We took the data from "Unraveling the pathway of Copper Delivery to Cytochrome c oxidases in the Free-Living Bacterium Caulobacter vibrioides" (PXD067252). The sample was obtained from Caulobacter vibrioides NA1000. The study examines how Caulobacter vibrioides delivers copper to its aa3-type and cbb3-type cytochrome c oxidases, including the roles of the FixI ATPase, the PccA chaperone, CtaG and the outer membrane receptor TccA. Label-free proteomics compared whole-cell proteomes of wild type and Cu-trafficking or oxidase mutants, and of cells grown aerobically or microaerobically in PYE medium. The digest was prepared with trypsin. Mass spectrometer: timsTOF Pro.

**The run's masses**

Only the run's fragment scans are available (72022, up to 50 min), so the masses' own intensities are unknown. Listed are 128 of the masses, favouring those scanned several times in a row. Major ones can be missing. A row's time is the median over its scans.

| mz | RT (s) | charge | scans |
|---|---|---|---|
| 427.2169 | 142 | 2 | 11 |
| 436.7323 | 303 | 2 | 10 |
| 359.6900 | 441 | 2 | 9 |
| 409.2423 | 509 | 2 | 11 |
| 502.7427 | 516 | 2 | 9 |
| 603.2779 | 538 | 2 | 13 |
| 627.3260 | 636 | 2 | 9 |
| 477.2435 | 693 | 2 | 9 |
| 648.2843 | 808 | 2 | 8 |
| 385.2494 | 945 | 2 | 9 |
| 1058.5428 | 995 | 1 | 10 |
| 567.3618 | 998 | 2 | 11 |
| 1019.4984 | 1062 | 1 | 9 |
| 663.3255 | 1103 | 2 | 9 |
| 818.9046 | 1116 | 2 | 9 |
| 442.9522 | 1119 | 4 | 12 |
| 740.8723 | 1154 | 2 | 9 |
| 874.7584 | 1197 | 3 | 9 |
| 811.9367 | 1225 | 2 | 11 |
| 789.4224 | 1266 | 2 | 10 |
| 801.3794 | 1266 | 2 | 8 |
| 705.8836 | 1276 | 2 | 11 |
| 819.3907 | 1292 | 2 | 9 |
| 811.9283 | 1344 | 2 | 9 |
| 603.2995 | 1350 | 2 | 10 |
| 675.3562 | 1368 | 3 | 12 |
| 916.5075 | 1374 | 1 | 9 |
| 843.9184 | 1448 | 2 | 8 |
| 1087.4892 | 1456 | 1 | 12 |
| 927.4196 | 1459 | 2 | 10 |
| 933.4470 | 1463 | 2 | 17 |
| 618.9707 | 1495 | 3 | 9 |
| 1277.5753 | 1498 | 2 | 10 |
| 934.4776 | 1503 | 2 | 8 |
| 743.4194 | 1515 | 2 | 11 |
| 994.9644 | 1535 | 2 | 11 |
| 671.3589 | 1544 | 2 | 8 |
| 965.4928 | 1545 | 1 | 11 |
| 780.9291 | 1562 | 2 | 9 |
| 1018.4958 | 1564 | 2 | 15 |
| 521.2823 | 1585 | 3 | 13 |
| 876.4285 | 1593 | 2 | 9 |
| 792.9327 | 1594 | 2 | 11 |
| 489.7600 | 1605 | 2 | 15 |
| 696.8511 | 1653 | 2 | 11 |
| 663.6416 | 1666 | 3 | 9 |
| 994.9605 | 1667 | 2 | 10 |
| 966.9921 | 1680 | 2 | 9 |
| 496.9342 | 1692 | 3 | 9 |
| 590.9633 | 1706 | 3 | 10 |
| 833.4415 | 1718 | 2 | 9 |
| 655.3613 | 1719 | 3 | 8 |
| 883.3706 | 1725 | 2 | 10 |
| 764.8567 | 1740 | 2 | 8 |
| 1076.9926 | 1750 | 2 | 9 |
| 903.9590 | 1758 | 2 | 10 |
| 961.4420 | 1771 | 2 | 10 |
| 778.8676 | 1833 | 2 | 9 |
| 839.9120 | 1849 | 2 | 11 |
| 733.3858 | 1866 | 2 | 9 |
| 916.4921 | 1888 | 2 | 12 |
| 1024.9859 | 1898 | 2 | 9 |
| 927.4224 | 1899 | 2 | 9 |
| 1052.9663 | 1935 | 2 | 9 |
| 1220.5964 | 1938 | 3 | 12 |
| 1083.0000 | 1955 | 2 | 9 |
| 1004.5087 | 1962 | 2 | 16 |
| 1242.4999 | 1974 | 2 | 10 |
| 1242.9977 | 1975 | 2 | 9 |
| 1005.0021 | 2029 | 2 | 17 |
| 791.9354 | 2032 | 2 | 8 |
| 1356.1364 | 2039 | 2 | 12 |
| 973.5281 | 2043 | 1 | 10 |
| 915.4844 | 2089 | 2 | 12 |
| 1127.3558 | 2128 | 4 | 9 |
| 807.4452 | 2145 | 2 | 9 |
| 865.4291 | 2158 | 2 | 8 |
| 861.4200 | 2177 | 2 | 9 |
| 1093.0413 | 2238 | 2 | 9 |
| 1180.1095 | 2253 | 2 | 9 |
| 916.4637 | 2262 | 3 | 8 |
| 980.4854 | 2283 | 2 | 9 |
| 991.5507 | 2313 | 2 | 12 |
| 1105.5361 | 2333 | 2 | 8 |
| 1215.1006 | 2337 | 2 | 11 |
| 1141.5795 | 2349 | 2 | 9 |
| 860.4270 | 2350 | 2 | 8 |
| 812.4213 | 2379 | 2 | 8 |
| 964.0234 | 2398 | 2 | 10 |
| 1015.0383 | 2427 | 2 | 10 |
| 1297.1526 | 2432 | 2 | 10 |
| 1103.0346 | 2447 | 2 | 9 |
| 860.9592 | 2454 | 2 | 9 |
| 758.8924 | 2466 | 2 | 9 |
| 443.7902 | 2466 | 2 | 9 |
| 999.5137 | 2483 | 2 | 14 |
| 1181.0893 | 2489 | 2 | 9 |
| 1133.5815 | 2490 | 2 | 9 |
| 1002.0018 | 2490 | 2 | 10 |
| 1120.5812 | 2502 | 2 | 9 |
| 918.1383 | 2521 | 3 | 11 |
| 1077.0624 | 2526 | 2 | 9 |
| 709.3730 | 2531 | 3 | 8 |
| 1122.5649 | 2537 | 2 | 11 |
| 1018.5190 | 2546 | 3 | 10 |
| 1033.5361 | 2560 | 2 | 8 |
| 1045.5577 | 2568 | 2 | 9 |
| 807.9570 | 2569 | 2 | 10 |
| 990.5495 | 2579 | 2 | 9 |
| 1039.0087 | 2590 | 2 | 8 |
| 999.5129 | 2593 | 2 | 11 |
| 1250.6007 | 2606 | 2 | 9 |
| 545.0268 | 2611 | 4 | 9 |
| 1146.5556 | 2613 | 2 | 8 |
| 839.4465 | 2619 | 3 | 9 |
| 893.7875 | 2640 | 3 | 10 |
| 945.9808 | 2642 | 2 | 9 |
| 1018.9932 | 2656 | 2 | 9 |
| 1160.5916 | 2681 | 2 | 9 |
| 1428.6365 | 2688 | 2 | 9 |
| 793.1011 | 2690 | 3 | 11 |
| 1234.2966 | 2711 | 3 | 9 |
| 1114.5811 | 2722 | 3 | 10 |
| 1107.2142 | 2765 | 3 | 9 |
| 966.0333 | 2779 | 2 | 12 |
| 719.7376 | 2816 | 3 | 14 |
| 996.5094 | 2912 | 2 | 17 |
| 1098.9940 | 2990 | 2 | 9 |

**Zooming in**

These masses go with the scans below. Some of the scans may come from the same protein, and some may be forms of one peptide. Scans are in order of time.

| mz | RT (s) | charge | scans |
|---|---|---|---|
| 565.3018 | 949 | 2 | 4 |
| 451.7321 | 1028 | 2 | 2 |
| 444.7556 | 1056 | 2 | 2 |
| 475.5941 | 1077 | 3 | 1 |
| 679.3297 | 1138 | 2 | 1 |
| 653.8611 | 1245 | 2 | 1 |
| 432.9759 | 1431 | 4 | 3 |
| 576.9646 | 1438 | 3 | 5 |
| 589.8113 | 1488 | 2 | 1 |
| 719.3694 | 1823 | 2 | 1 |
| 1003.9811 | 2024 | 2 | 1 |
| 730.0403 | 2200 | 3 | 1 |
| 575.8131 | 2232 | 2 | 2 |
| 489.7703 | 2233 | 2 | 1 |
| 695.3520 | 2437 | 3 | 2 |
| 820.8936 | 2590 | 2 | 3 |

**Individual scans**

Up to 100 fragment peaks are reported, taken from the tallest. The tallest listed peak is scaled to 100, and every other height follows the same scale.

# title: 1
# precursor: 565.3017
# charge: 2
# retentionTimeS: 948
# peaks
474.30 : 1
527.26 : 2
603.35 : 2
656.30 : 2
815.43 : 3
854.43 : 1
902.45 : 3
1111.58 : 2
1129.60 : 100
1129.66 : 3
Peptide call: ARSPDEVVTR (prob. 90%)
Source protein: Ferrous iron transport protein B (CCNA_00749, A0A0H3C5G5)
Ion assignments: y4 474.30 | b5 527.26 | y5 603.35 | b6 656.30 | y7 815.43 | b8 854.43 | y8 902.45 | parent 1129.60

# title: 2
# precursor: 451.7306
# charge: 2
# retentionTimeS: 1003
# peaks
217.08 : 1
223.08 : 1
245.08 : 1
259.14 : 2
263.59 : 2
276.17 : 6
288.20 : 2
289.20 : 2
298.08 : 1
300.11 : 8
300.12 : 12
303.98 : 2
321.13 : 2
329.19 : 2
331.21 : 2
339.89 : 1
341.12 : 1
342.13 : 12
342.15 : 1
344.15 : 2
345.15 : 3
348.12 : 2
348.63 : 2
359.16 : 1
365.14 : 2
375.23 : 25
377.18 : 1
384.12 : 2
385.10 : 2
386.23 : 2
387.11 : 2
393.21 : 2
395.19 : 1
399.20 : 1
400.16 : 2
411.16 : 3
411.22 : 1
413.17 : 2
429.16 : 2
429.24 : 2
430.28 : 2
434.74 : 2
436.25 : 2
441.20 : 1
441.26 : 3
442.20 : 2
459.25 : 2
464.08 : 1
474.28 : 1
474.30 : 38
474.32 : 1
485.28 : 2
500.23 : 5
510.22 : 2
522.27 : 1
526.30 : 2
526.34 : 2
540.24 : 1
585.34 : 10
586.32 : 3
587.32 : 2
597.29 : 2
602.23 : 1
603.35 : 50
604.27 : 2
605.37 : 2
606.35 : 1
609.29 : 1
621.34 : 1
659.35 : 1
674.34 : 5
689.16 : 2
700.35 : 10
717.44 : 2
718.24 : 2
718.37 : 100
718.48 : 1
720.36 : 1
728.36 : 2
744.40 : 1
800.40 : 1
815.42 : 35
Compared with scan 1, this peptide measures about 227.14 Da lighter. The peaks in common include scan 1's y4, y5 and y7. Shifted by that mass: that scan's b5 to 300.12 (b3 here), b6 to 429.16 (b4 here).
Peptide call: SPDEVVTR (prob. 99%)
Source protein: Ferrous iron transport protein B (CCNA_00749, A0A0H3C5G5)
Ion assignments: internal DE-28 217.08 | internal DE 245.08 | y2-17 259.14 | y2 276.17 | b3 300.12 | internal PDE 342.13 | internal DEV 344.15 | y3 375.23 | b4 429.16 | internal PDEV 441.20 | y4 474.30 | b5-18 510.22 | y5-18 585.34 | y5-17 586.32 | y5 603.35 | b6-18 609.29 | y6 718.37 | y7 815.42

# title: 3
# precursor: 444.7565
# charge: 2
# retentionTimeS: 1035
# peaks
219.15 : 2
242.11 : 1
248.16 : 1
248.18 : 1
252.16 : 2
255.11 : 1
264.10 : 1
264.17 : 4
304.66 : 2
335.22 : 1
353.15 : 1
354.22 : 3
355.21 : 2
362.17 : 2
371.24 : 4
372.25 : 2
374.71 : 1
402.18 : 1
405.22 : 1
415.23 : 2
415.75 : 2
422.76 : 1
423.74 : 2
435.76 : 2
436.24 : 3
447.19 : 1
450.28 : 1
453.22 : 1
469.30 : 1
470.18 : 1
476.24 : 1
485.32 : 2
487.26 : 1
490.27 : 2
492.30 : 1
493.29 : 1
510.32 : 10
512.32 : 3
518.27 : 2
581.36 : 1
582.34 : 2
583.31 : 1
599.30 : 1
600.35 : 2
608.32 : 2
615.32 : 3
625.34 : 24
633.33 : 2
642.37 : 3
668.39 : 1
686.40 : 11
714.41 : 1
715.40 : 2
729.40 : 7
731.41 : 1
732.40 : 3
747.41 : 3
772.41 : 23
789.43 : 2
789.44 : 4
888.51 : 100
Peptide call: VFDRPVR (prob. 99%)
Source protein: Cell division protein FtsA (ftsA, A0A0H3C9K0)
Ion assignments: a2 219.15 | y4^2 264.17 | y3-17 354.22 | b3 362.17 | y3 371.24 | parent-17^2 436.24 | y4-17 510.32 | b4 518.27 | b5 615.32 | y5-17 625.34 | y5 642.37 | a6 686.40 | b6 714.41 | y6-17 772.41 | y6 789.43 | parent 888.51

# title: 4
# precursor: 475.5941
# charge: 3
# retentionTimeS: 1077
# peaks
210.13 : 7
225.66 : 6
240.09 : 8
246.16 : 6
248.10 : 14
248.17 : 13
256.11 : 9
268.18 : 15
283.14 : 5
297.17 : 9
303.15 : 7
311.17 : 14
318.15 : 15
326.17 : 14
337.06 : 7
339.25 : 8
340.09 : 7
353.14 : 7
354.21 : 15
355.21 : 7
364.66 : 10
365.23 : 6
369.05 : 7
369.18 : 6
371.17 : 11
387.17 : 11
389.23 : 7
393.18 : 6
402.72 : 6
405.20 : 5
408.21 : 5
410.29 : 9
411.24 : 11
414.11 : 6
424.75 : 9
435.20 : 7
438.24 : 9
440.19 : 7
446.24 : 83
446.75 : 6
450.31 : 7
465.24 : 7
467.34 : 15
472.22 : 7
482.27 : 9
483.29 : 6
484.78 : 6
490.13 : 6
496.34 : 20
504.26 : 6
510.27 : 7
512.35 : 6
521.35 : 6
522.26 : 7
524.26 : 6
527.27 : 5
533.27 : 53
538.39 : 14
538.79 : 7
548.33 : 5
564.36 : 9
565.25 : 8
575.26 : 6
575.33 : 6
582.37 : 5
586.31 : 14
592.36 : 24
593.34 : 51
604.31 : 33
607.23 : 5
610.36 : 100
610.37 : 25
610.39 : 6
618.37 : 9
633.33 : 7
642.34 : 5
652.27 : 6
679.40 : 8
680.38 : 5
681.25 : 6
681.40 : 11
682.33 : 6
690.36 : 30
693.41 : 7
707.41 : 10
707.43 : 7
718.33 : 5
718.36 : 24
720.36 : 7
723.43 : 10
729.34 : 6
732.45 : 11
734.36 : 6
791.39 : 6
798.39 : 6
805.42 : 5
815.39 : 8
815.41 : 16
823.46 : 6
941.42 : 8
Peptide call: KRPIDPNASPMAK (prob. 99%)
Source protein: Cell division protein FtsA (ftsA, A0A0H3C9K0)
Ion assignments: b4^2 248.17 | b2-17 268.18 | internal PNA 283.14 | b5-17^2 297.17 | internal PID 326.17 | b6^2 354.21 | b3-17 365.23 | internal ASPM 387.17 | b7-17^2 402.72 | y8^2 408.21 | b7^2 411.24 | b8-17^2 438.24 | y4 446.24 | b8^2 446.75 | internal RPID 482.27 | y10^2 522.26 | y5 533.27 | b10^2 538.79 | a5 582.37 | y6-18 586.31 | b5-18 592.36 | b5-17 593.34 | y6 604.31 | b5 610.37 | b6 707.41 | y7 718.36 | y8-17 798.39 | y8 815.41

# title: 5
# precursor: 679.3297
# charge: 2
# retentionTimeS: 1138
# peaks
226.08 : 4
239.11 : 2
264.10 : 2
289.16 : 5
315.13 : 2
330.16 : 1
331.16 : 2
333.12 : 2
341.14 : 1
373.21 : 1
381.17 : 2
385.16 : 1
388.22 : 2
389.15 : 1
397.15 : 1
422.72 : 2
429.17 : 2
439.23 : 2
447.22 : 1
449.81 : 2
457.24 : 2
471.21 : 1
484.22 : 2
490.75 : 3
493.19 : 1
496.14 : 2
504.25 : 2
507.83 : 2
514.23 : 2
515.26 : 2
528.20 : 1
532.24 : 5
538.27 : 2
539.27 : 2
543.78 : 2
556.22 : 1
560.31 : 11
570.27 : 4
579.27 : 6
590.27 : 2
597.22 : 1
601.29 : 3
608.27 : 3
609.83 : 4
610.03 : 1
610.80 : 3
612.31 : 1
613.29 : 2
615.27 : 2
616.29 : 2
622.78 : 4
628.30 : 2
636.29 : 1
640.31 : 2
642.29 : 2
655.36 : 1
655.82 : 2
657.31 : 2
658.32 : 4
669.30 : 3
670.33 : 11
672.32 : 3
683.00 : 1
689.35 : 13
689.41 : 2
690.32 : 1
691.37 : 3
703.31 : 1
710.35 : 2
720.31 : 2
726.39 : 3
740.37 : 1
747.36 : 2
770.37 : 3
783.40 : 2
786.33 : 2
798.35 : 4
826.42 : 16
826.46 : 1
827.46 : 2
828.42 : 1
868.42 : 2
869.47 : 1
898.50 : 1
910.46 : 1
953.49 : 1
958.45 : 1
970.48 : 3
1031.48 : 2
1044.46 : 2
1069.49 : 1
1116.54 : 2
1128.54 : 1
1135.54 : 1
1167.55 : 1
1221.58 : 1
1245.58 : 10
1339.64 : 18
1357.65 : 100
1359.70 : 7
Peptide call: LSEAMHETAVGGR (prob. 99%)
Source protein: Sensory/regulatory protein RpfC (CCNA_03326, A0A0H3CC19)
Ion assignments: y3 289.16 | b3 330.16 | y4 388.22 | a5 504.25 | b5-18 514.23 | b5 532.24 | y6 560.31 | y11-18^2 570.27 | y11^2 579.27 | y12^2 622.78 | b6 669.30 | parent-18^2 670.33 | y7-17 672.32 | y7 689.35 | b7 798.35 | y8 826.42 | b10 1069.49 | parent 1357.65

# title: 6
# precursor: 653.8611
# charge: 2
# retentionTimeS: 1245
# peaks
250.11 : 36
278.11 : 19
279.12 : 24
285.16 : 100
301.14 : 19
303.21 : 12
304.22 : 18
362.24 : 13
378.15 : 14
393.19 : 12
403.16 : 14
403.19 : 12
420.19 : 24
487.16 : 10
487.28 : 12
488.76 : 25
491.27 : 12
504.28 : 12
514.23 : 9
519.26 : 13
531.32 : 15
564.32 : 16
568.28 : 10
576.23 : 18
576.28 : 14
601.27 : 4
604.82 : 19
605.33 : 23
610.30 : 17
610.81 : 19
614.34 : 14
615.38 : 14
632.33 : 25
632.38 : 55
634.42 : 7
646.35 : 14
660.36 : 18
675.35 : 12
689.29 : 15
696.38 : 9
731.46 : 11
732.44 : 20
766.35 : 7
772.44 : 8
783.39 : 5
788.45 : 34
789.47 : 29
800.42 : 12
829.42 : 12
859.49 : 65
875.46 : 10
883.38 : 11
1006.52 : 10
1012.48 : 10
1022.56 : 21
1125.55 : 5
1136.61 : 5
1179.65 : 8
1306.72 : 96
Peptide call: VANYAGVTVERK (prob. 99%)
Source protein: Ferrous iron transport protein B (CCNA_00749, A0A0H3C5G5)
Ion assignments: b3 285.16 | y2 303.21 | internal ANYA 420.19 | b5 519.26 | y4 531.32 | b6 576.28 | y5 632.38 | b7 675.35 | y7 788.45 | y8 859.49 | b9 875.46 | y9 1022.56 | y10 1136.61

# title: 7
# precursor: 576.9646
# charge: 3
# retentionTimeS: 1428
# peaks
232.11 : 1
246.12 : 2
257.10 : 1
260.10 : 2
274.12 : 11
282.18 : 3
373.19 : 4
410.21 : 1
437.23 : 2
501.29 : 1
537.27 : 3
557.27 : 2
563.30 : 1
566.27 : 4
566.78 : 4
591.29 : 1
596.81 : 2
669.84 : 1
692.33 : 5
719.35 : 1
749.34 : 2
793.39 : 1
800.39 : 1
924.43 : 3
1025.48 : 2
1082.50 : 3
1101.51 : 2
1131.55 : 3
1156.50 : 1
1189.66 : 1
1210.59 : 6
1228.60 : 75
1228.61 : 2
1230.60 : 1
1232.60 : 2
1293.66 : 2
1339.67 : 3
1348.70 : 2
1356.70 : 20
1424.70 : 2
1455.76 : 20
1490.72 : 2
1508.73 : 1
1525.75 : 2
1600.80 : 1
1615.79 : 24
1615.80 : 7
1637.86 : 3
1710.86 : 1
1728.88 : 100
Peptide call: LC(cam)VKPPERPDTMTGK (prob. 99%)
Source protein: Ferrous iron transport protein B (CCNA_00749, A0A0H3C5G5)
Ion assignments: a2 246.12 | b2 274.12 | b3 373.19 | b4 501.29 | y5 537.27 | y10-18^2 557.27 | y10^2 566.27 | y10^2 M+1 566.78 | b10^2 596.81 | y12-18^2 669.84 | internal PPERPD 692.33 | y7 749.34 | y10 1131.55 | y11-18 1210.59 | y11 1228.60 | b11 1293.66 | y12-17 1339.67 | y12 1356.70 | b12 1424.70 | y13 1455.76 | b13-17 1508.73 | b13 1525.75 | y14 1615.79 | parent 1728.88

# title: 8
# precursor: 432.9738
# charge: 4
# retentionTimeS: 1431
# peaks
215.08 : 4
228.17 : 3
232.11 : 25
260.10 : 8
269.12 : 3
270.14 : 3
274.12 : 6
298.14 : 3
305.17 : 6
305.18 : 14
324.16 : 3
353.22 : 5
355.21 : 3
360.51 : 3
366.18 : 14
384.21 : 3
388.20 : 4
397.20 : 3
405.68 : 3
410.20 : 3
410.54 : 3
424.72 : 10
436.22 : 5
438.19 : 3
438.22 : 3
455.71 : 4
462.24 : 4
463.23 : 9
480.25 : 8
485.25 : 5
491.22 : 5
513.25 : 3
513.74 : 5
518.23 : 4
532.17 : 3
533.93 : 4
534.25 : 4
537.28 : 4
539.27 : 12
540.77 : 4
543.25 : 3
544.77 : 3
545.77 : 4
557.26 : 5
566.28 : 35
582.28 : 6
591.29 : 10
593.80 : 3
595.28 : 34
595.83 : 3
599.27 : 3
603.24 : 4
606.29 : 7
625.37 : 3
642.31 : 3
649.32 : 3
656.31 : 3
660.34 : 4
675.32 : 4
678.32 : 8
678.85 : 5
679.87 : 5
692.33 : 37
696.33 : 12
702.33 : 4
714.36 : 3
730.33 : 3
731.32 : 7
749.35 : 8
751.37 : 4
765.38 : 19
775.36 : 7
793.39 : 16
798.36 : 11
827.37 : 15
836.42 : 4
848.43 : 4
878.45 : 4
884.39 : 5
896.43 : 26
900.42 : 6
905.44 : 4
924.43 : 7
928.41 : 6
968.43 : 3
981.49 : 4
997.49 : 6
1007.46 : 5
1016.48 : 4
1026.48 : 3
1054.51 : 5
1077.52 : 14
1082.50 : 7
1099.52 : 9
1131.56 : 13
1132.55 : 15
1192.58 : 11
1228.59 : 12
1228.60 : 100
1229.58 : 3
Same neutral mass as scan 7, at another charge and at about the same time. The peaks in common include scan 7's b2, y5, y7, y10, y10^2 and y11.
Peptide call: LC(cam)VKPPERPDTMTGK (prob. 99%)
Source protein: Ferrous iron transport protein B (CCNA_00749, A0A0H3C5G5)
Ion assignments: b2 274.12 | y3 305.18 | internal PPE 324.16 | y7-18^2 366.18 | internal C(cam)VK 388.20 | y4 436.22 | internal C(cam)VKP 485.25 | y5 537.28 | y14^3 539.27 | y10-18^2 557.26 | y10^2 566.28 | internal PERPD 595.28 | internal PDTMTG 603.24 | y11-17^2 606.29 | y12^2 678.85 | internal PPERPD 692.33 | internal PERPDT 696.33 | y7 749.35 | y8 905.44 | y9-18 1016.48 | y10 1131.56 | y11 1228.60

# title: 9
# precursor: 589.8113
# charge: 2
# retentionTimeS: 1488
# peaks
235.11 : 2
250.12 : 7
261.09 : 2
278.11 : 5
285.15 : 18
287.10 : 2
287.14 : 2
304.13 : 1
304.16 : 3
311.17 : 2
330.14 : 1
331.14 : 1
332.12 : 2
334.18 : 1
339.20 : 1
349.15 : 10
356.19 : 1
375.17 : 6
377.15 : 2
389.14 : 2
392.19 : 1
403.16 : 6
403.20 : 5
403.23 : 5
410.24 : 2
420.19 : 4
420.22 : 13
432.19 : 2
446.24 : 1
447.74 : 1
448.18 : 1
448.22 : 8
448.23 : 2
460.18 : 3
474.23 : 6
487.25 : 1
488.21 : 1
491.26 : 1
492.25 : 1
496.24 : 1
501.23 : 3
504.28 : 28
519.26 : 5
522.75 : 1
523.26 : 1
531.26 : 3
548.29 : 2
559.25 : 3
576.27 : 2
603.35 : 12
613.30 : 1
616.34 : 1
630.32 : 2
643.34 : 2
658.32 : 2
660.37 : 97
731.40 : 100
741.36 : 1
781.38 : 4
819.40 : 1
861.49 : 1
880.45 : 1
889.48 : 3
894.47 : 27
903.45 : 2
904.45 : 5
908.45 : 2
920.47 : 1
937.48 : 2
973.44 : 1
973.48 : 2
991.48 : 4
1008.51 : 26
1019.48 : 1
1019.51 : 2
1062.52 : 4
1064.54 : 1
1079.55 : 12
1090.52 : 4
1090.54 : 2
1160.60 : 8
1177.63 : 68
Against scan 6, this peptide measures about 128.10 Da lighter. The peaks in common include scan 6's b3, b5 and b6. Shifted by that mass: scan 6's y4 to 403.23 (y3 here), y5 to 504.28 (y4 here), y7 to 660.37 (y6 here), y8 to 731.40 (y7 here), y9 to 894.47 (y8 here).
Peptide call: VANYAGVTVER (prob. 99%)
Source protein: Ferrous iron transport protein B (CCNA_00749, A0A0H3C5G5)
Ion assignments: internal YA 235.11 | internal NY-28 250.12 | internal NY 278.11 | b3 285.15 | y2-17 287.14 | y2 304.16 | internal ANY 349.15 | y3 403.23 | internal ANYA 420.19 | a4 420.22 | y8^2 447.74 | b4 448.22 | y4-17 487.25 | a5 491.26 | y9-17^2 496.24 | y4 504.28 | b5 519.26 | b6-17 559.25 | b6 576.27 | y5 603.35 | y6-17 643.34 | b7-17 658.32 | y6 660.37 | y7 731.40 | y8 894.47 | y9-17 991.48 | y9 1008.51 | y10-17 1062.52 | y10 1079.55

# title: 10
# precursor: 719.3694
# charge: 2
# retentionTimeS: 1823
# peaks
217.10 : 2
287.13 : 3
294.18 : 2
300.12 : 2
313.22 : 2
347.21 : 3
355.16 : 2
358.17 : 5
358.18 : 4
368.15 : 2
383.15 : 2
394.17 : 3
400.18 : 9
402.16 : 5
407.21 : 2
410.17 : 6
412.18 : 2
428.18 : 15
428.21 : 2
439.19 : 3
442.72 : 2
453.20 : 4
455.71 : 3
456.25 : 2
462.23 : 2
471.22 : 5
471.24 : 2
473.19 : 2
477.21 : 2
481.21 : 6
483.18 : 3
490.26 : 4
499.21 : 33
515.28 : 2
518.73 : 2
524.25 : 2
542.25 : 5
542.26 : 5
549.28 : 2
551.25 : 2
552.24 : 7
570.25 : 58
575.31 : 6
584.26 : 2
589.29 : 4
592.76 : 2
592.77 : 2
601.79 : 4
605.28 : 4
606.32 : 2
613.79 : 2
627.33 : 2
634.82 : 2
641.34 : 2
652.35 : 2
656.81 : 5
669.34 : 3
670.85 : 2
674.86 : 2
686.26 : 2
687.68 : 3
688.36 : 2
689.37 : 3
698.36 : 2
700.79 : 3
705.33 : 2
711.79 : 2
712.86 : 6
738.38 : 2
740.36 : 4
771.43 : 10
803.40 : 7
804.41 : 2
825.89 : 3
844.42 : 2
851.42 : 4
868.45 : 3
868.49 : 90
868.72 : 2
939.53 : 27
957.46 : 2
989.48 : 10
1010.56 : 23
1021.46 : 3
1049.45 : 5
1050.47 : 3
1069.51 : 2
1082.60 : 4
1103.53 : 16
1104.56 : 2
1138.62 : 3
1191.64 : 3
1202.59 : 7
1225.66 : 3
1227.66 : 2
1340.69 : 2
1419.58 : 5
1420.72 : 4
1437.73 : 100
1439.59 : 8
Peptide call: PDSGAAAPPVIDTAR (prob. 99%)
Source protein: Ferrous iron transport protein B (CCNA_00749, A0A0H3C5G5)
Ion assignments: internal PPV 294.18 | b3 300.12 | y3 347.21 | b5-18 410.17 | b5 428.18 | y4 462.23 | a6 471.22 | b6-18 481.21 | b6 499.21 | b7-18 552.24 | b7 570.25 | y5 575.31 | y14^2 670.85 | y7 771.43 | y8 868.49 | y9 939.53 | y10 1010.56 | y12 1138.62 | y13 1225.66 | y14 1340.69 | parent 1437.73

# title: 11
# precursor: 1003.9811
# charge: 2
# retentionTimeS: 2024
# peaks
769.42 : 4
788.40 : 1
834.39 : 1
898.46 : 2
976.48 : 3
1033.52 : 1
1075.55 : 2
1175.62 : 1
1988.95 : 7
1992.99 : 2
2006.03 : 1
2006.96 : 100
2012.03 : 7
Peptide call: EALSGDNVWHEPSPAEIR (prob. 60%)
Source protein: Ferrous iron transport protein B (CCNA_00749, A0A0H3C5G5), if the peptide is right
Ion assignments: y7 769.42 | y8 898.46 | parent 2006.96

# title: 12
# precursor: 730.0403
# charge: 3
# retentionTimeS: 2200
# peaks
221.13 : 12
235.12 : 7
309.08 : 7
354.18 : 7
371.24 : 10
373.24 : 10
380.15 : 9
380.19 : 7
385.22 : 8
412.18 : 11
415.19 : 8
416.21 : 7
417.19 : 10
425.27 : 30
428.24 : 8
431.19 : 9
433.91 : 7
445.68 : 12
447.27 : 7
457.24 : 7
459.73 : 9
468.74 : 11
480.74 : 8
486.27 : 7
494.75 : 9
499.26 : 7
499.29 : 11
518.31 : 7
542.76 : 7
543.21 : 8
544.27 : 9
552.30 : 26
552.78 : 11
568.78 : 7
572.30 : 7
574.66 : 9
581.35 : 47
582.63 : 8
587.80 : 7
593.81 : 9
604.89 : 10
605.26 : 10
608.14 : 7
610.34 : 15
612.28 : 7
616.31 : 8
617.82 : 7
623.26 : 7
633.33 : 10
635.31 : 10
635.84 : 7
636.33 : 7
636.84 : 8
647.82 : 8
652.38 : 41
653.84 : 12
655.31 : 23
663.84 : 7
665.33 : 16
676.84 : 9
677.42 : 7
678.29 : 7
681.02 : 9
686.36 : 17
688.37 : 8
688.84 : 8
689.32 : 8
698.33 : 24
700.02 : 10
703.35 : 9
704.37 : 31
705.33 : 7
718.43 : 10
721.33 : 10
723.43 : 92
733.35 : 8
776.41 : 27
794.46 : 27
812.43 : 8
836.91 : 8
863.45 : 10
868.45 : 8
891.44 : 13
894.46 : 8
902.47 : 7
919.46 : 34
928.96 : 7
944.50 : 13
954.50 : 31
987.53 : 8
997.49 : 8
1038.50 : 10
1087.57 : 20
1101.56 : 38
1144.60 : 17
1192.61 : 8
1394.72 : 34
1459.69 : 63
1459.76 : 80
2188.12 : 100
Peptide call: VPHLADAASGPAFC(cam)AAAGVLHR (prob. 99%)
Source protein: Cell division protein FtsA (ftsA, A0A0H3C9K0)
Ion assignments: y3 425.27 | b4 447.27 | b5 518.31 | y5 581.35 | b13^2 617.82 | b6 633.33 | y6 652.38 | y13^2 663.84 | b7-18 686.36 | b14-18^2 688.84 | b7 704.37 | y7 723.43 | b15^2 733.35 | y8 794.46 | b10 919.46 | y9 954.50 | b12 1087.57 | y10 1101.56 | parent 2188.12

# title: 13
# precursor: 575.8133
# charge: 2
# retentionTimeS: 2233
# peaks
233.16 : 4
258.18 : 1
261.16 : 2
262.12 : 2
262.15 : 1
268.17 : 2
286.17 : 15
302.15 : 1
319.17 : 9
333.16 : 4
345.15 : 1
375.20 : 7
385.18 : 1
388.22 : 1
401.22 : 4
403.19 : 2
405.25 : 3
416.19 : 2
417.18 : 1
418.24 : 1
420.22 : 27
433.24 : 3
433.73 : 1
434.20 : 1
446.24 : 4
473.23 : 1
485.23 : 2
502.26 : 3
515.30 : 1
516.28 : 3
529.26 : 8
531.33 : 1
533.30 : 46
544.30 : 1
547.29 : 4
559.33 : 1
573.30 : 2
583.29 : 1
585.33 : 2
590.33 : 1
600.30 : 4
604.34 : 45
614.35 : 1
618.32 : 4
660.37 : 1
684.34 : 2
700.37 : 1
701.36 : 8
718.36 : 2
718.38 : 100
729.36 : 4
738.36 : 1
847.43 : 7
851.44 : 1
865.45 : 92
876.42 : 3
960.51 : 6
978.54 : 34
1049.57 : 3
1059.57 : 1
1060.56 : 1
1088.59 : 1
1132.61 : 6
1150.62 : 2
Peptide call: TALFNALTGSR (prob. 99%)
Source protein: Ferrous iron transport protein B (CCNA_00749, A0A0H3C5G5)
Ion assignments: internal LF-28 233.16 | a3 258.18 | internal LF 261.16 | internal FN 262.12 | y2 262.15 | b3-18 268.17 | b3 286.17 | y3-17 302.15 | y3 319.17 | internal FNA 333.16 | internal LFN 375.20 | y4-17 403.19 | a4 405.25 | y4 420.22 | b4 433.24 | internal ALFN 446.24 | y5-18 515.30 | y5-17 516.28 | y5 533.30 | b5 547.29 | a6 590.33 | y6 604.34 | b6 618.32 | y7-18 700.37 | y7-17 701.36 | y7 718.38 | y8 865.45 | y9 978.54 | y10 1049.57 | parent 1150.62

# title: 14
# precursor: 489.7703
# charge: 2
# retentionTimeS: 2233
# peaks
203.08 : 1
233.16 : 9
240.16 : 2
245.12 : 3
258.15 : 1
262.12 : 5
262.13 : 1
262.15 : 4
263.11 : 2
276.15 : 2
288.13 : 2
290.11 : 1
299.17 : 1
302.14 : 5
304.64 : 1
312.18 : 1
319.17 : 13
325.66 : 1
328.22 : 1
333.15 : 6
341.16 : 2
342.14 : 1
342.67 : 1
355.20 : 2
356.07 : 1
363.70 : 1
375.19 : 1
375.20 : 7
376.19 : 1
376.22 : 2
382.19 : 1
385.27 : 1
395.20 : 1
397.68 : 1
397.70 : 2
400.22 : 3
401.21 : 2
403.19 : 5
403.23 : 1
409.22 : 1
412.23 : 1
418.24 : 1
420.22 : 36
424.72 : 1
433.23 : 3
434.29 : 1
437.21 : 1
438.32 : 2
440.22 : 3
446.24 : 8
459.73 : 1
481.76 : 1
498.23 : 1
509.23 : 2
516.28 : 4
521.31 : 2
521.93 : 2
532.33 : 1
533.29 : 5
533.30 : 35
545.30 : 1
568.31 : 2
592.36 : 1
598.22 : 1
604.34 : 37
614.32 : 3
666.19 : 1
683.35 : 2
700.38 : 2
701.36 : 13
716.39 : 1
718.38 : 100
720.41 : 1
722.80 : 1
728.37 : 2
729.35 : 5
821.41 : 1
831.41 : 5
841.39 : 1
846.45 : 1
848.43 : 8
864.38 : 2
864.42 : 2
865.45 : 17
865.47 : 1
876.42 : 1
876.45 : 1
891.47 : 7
Against scan 13, the neutral mass is about 172.09 Da lighter. Shared peaks include that scan's y2, y3, y4, y5, y6, y7 and y8. Shifted by that mass: scan 13's b5 to 375.20 (b3 here), b6 to 446.24 (b4 here).
Peptide call: LFNALTGSR (prob. 99%)
Source protein: Ferrous iron transport protein B (CCNA_00749, A0A0H3C5G5)
Ion assignments: a2 233.16 | y2-17 245.12 | y5-18^2 258.15 | internal FN 262.12 | y2 262.15 | y3-17 302.14 | y3 319.17 | b3 375.20 | y4-17 403.19 | a4 418.24 | y4 420.22 | y8^2 433.23 | b4 446.24 | y5-17 516.28 | y5 533.30 | y6 604.34 | y7-17 701.36 | y7 718.38 | y8-17 848.43 | y8 865.45

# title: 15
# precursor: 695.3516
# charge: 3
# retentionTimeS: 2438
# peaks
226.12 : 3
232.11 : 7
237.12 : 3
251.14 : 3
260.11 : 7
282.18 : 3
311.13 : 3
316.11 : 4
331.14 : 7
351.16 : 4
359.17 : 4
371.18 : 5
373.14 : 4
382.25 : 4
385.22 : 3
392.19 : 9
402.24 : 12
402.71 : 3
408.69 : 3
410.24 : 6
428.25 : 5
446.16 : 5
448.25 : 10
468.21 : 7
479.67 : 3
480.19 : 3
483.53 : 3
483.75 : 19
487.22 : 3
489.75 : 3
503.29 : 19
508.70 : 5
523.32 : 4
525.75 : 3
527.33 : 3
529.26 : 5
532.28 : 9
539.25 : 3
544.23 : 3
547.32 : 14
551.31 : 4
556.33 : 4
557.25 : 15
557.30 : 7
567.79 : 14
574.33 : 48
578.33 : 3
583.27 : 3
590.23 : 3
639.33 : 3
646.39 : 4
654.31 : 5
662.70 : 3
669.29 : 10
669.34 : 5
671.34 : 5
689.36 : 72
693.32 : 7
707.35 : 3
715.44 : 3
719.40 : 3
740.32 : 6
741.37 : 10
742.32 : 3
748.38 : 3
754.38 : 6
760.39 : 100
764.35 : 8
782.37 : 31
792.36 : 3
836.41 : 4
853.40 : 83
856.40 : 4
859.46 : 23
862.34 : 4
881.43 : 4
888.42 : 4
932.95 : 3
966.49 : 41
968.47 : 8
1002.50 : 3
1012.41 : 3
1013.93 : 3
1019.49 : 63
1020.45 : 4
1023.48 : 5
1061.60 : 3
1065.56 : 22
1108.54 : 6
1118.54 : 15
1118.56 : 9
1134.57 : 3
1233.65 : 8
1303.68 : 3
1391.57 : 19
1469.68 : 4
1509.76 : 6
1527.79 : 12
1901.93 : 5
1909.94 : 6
Peptide call: LAGEDAPQALVC(cam)VADATNLR (prob. 99%)
Source protein: Ferrous iron transport protein B (CCNA_00749, A0A0H3C5G5)
Ion assignments: internal PQ 226.12 | internal VC(cam) 260.11 | internal C(cam)VA 331.14 | internal VC(cam)V 359.17 | internal AGED 373.14 | y3-17 385.22 | y3 402.24 | internal PQAL 410.24 | b5-18 468.21 | y4 503.29 | a6 529.26 | b6-18 539.25 | y5-18 556.33 | b6 557.25 | y5-17 557.30 | y5 574.33 | b7 654.31 | y6-18 671.34 | y6 689.36 | a8 754.38 | y7 760.39 | b8-18 764.35 | b8 782.37 | b9 853.40 | y8 859.46 | b10 966.49 | y9 1019.49 | b11 1065.56 | y10 1118.56 | y14 1527.79 | b19 1909.94

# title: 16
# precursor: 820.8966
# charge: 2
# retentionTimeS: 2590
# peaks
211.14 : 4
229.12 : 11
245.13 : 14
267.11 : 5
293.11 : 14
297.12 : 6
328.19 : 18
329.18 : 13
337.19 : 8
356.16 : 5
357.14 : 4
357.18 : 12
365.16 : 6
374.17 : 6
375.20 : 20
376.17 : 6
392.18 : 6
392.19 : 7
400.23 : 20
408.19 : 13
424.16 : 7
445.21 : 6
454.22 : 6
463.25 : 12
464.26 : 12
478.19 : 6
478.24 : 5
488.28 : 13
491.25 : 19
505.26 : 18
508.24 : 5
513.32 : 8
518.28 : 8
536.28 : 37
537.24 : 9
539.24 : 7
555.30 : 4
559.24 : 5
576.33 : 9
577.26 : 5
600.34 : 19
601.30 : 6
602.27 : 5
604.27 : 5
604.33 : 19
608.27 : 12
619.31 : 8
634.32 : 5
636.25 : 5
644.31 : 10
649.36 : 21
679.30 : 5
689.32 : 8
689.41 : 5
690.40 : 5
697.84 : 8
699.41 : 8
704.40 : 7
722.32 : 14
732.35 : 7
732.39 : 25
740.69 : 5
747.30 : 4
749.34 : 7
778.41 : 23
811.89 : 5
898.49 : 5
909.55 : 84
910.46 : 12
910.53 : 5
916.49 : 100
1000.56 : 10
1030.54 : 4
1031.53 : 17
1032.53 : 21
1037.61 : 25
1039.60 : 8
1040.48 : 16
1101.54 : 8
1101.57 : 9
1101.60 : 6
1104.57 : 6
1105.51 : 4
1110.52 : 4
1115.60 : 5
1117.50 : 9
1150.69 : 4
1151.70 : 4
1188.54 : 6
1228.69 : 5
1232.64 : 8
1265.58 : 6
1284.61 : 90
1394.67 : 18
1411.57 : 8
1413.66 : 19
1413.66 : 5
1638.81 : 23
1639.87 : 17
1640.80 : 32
Peptide call: GAVEPFMMELPTYR (prob. 99%)
Source protein: Ferrous iron transport protein B (CCNA_00749, A0A0H3C5G5)
Ion assignments: a4 329.18 | internal EPF-18 356.16 | b4 357.18 | internal EPF 374.17 | internal PFM 376.17 | b5 454.22 | y4-18 518.28 | y4 536.28 | b6 601.30 | internal PFMME 636.25 | y5 649.36 | b7 732.35 | internal PFMMEL 749.34 | y6 778.41 | parent-18^2 811.89 | y8 1040.48 | b10 1105.51 | y10 1284.61 | y11 1413.66
Likely interfering peptide: LMYEANPMSLLAER (2+, m/z 819.40): y3 375.20 | b3 408.19 | y4 488.28 | b4 537.24 | b6 722.32 | y8 916.49 | y10 1101.57

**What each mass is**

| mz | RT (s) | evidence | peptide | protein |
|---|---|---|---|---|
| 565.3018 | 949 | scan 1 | ARSPDEVVTR | Ferrous iron transport protein B (A0A0H3C5G5) |
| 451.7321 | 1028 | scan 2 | SPDEVVTR | Ferrous iron transport protein B (A0A0H3C5G5) |
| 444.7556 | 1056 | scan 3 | VFDRPVR | ftsA |
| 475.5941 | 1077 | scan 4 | KRPIDPNASPMAK | ftsA |
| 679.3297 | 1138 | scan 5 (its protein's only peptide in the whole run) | LSEAMHETAVGGR | Sensory/regulatory protein RpfC (A0A0H3CC19) (rests on one peptide) |
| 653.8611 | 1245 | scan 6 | VANYAGVTVERK | Ferrous iron transport protein B (A0A0H3C5G5) |
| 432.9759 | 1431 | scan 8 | LC(cam)VKPPERPDTMTGK | Ferrous iron transport protein B (A0A0H3C5G5) |
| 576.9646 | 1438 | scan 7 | LC(cam)VKPPERPDTMTGK | Ferrous iron transport protein B (A0A0H3C5G5) |
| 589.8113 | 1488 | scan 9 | VANYAGVTVER | Ferrous iron transport protein B (A0A0H3C5G5) |
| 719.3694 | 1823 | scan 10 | PDSGAAAPPVIDTAR | Ferrous iron transport protein B (A0A0H3C5G5) |
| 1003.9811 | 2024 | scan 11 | EALSGDNVWHEPSPAEIR (uncertain) | Ferrous iron transport protein B (A0A0H3C5G5), if the peptide is right |
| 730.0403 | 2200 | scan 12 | VPHLADAASGPAFC(cam)AAAGVLHR | ftsA |
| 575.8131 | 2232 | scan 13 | TALFNALTGSR | Ferrous iron transport protein B (A0A0H3C5G5) |
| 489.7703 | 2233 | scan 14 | LFNALTGSR | Ferrous iron transport protein B (A0A0H3C5G5) |
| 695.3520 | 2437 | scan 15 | LAGEDAPQALVC(cam)VADATNLR | Ferrous iron transport protein B (A0A0H3C5G5) |
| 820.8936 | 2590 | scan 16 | GAVEPFMMELPTYR | Ferrous iron transport protein B (A0A0H3C5G5) |

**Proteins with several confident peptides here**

- Scans 1, 2, 6, 7, 8, 9, 10, 13, 14, 15 and 16: 10 peptides of Ferrous iron transport protein B (CCNA_00749, A0A0H3C5G5). These scans cover residues 3-17, 29-39, 42-53, 78-87, 94-113, 213-227 and 437-450 of its 631 residues. Scan 11 may belong here too.
- Scans 3, 4 and 12: 3 peptides of Cell division protein FtsA (ftsA, A0A0H3C9K0). These scans cover residues 365-371, 378-399 and 420-432 of its 441 residues.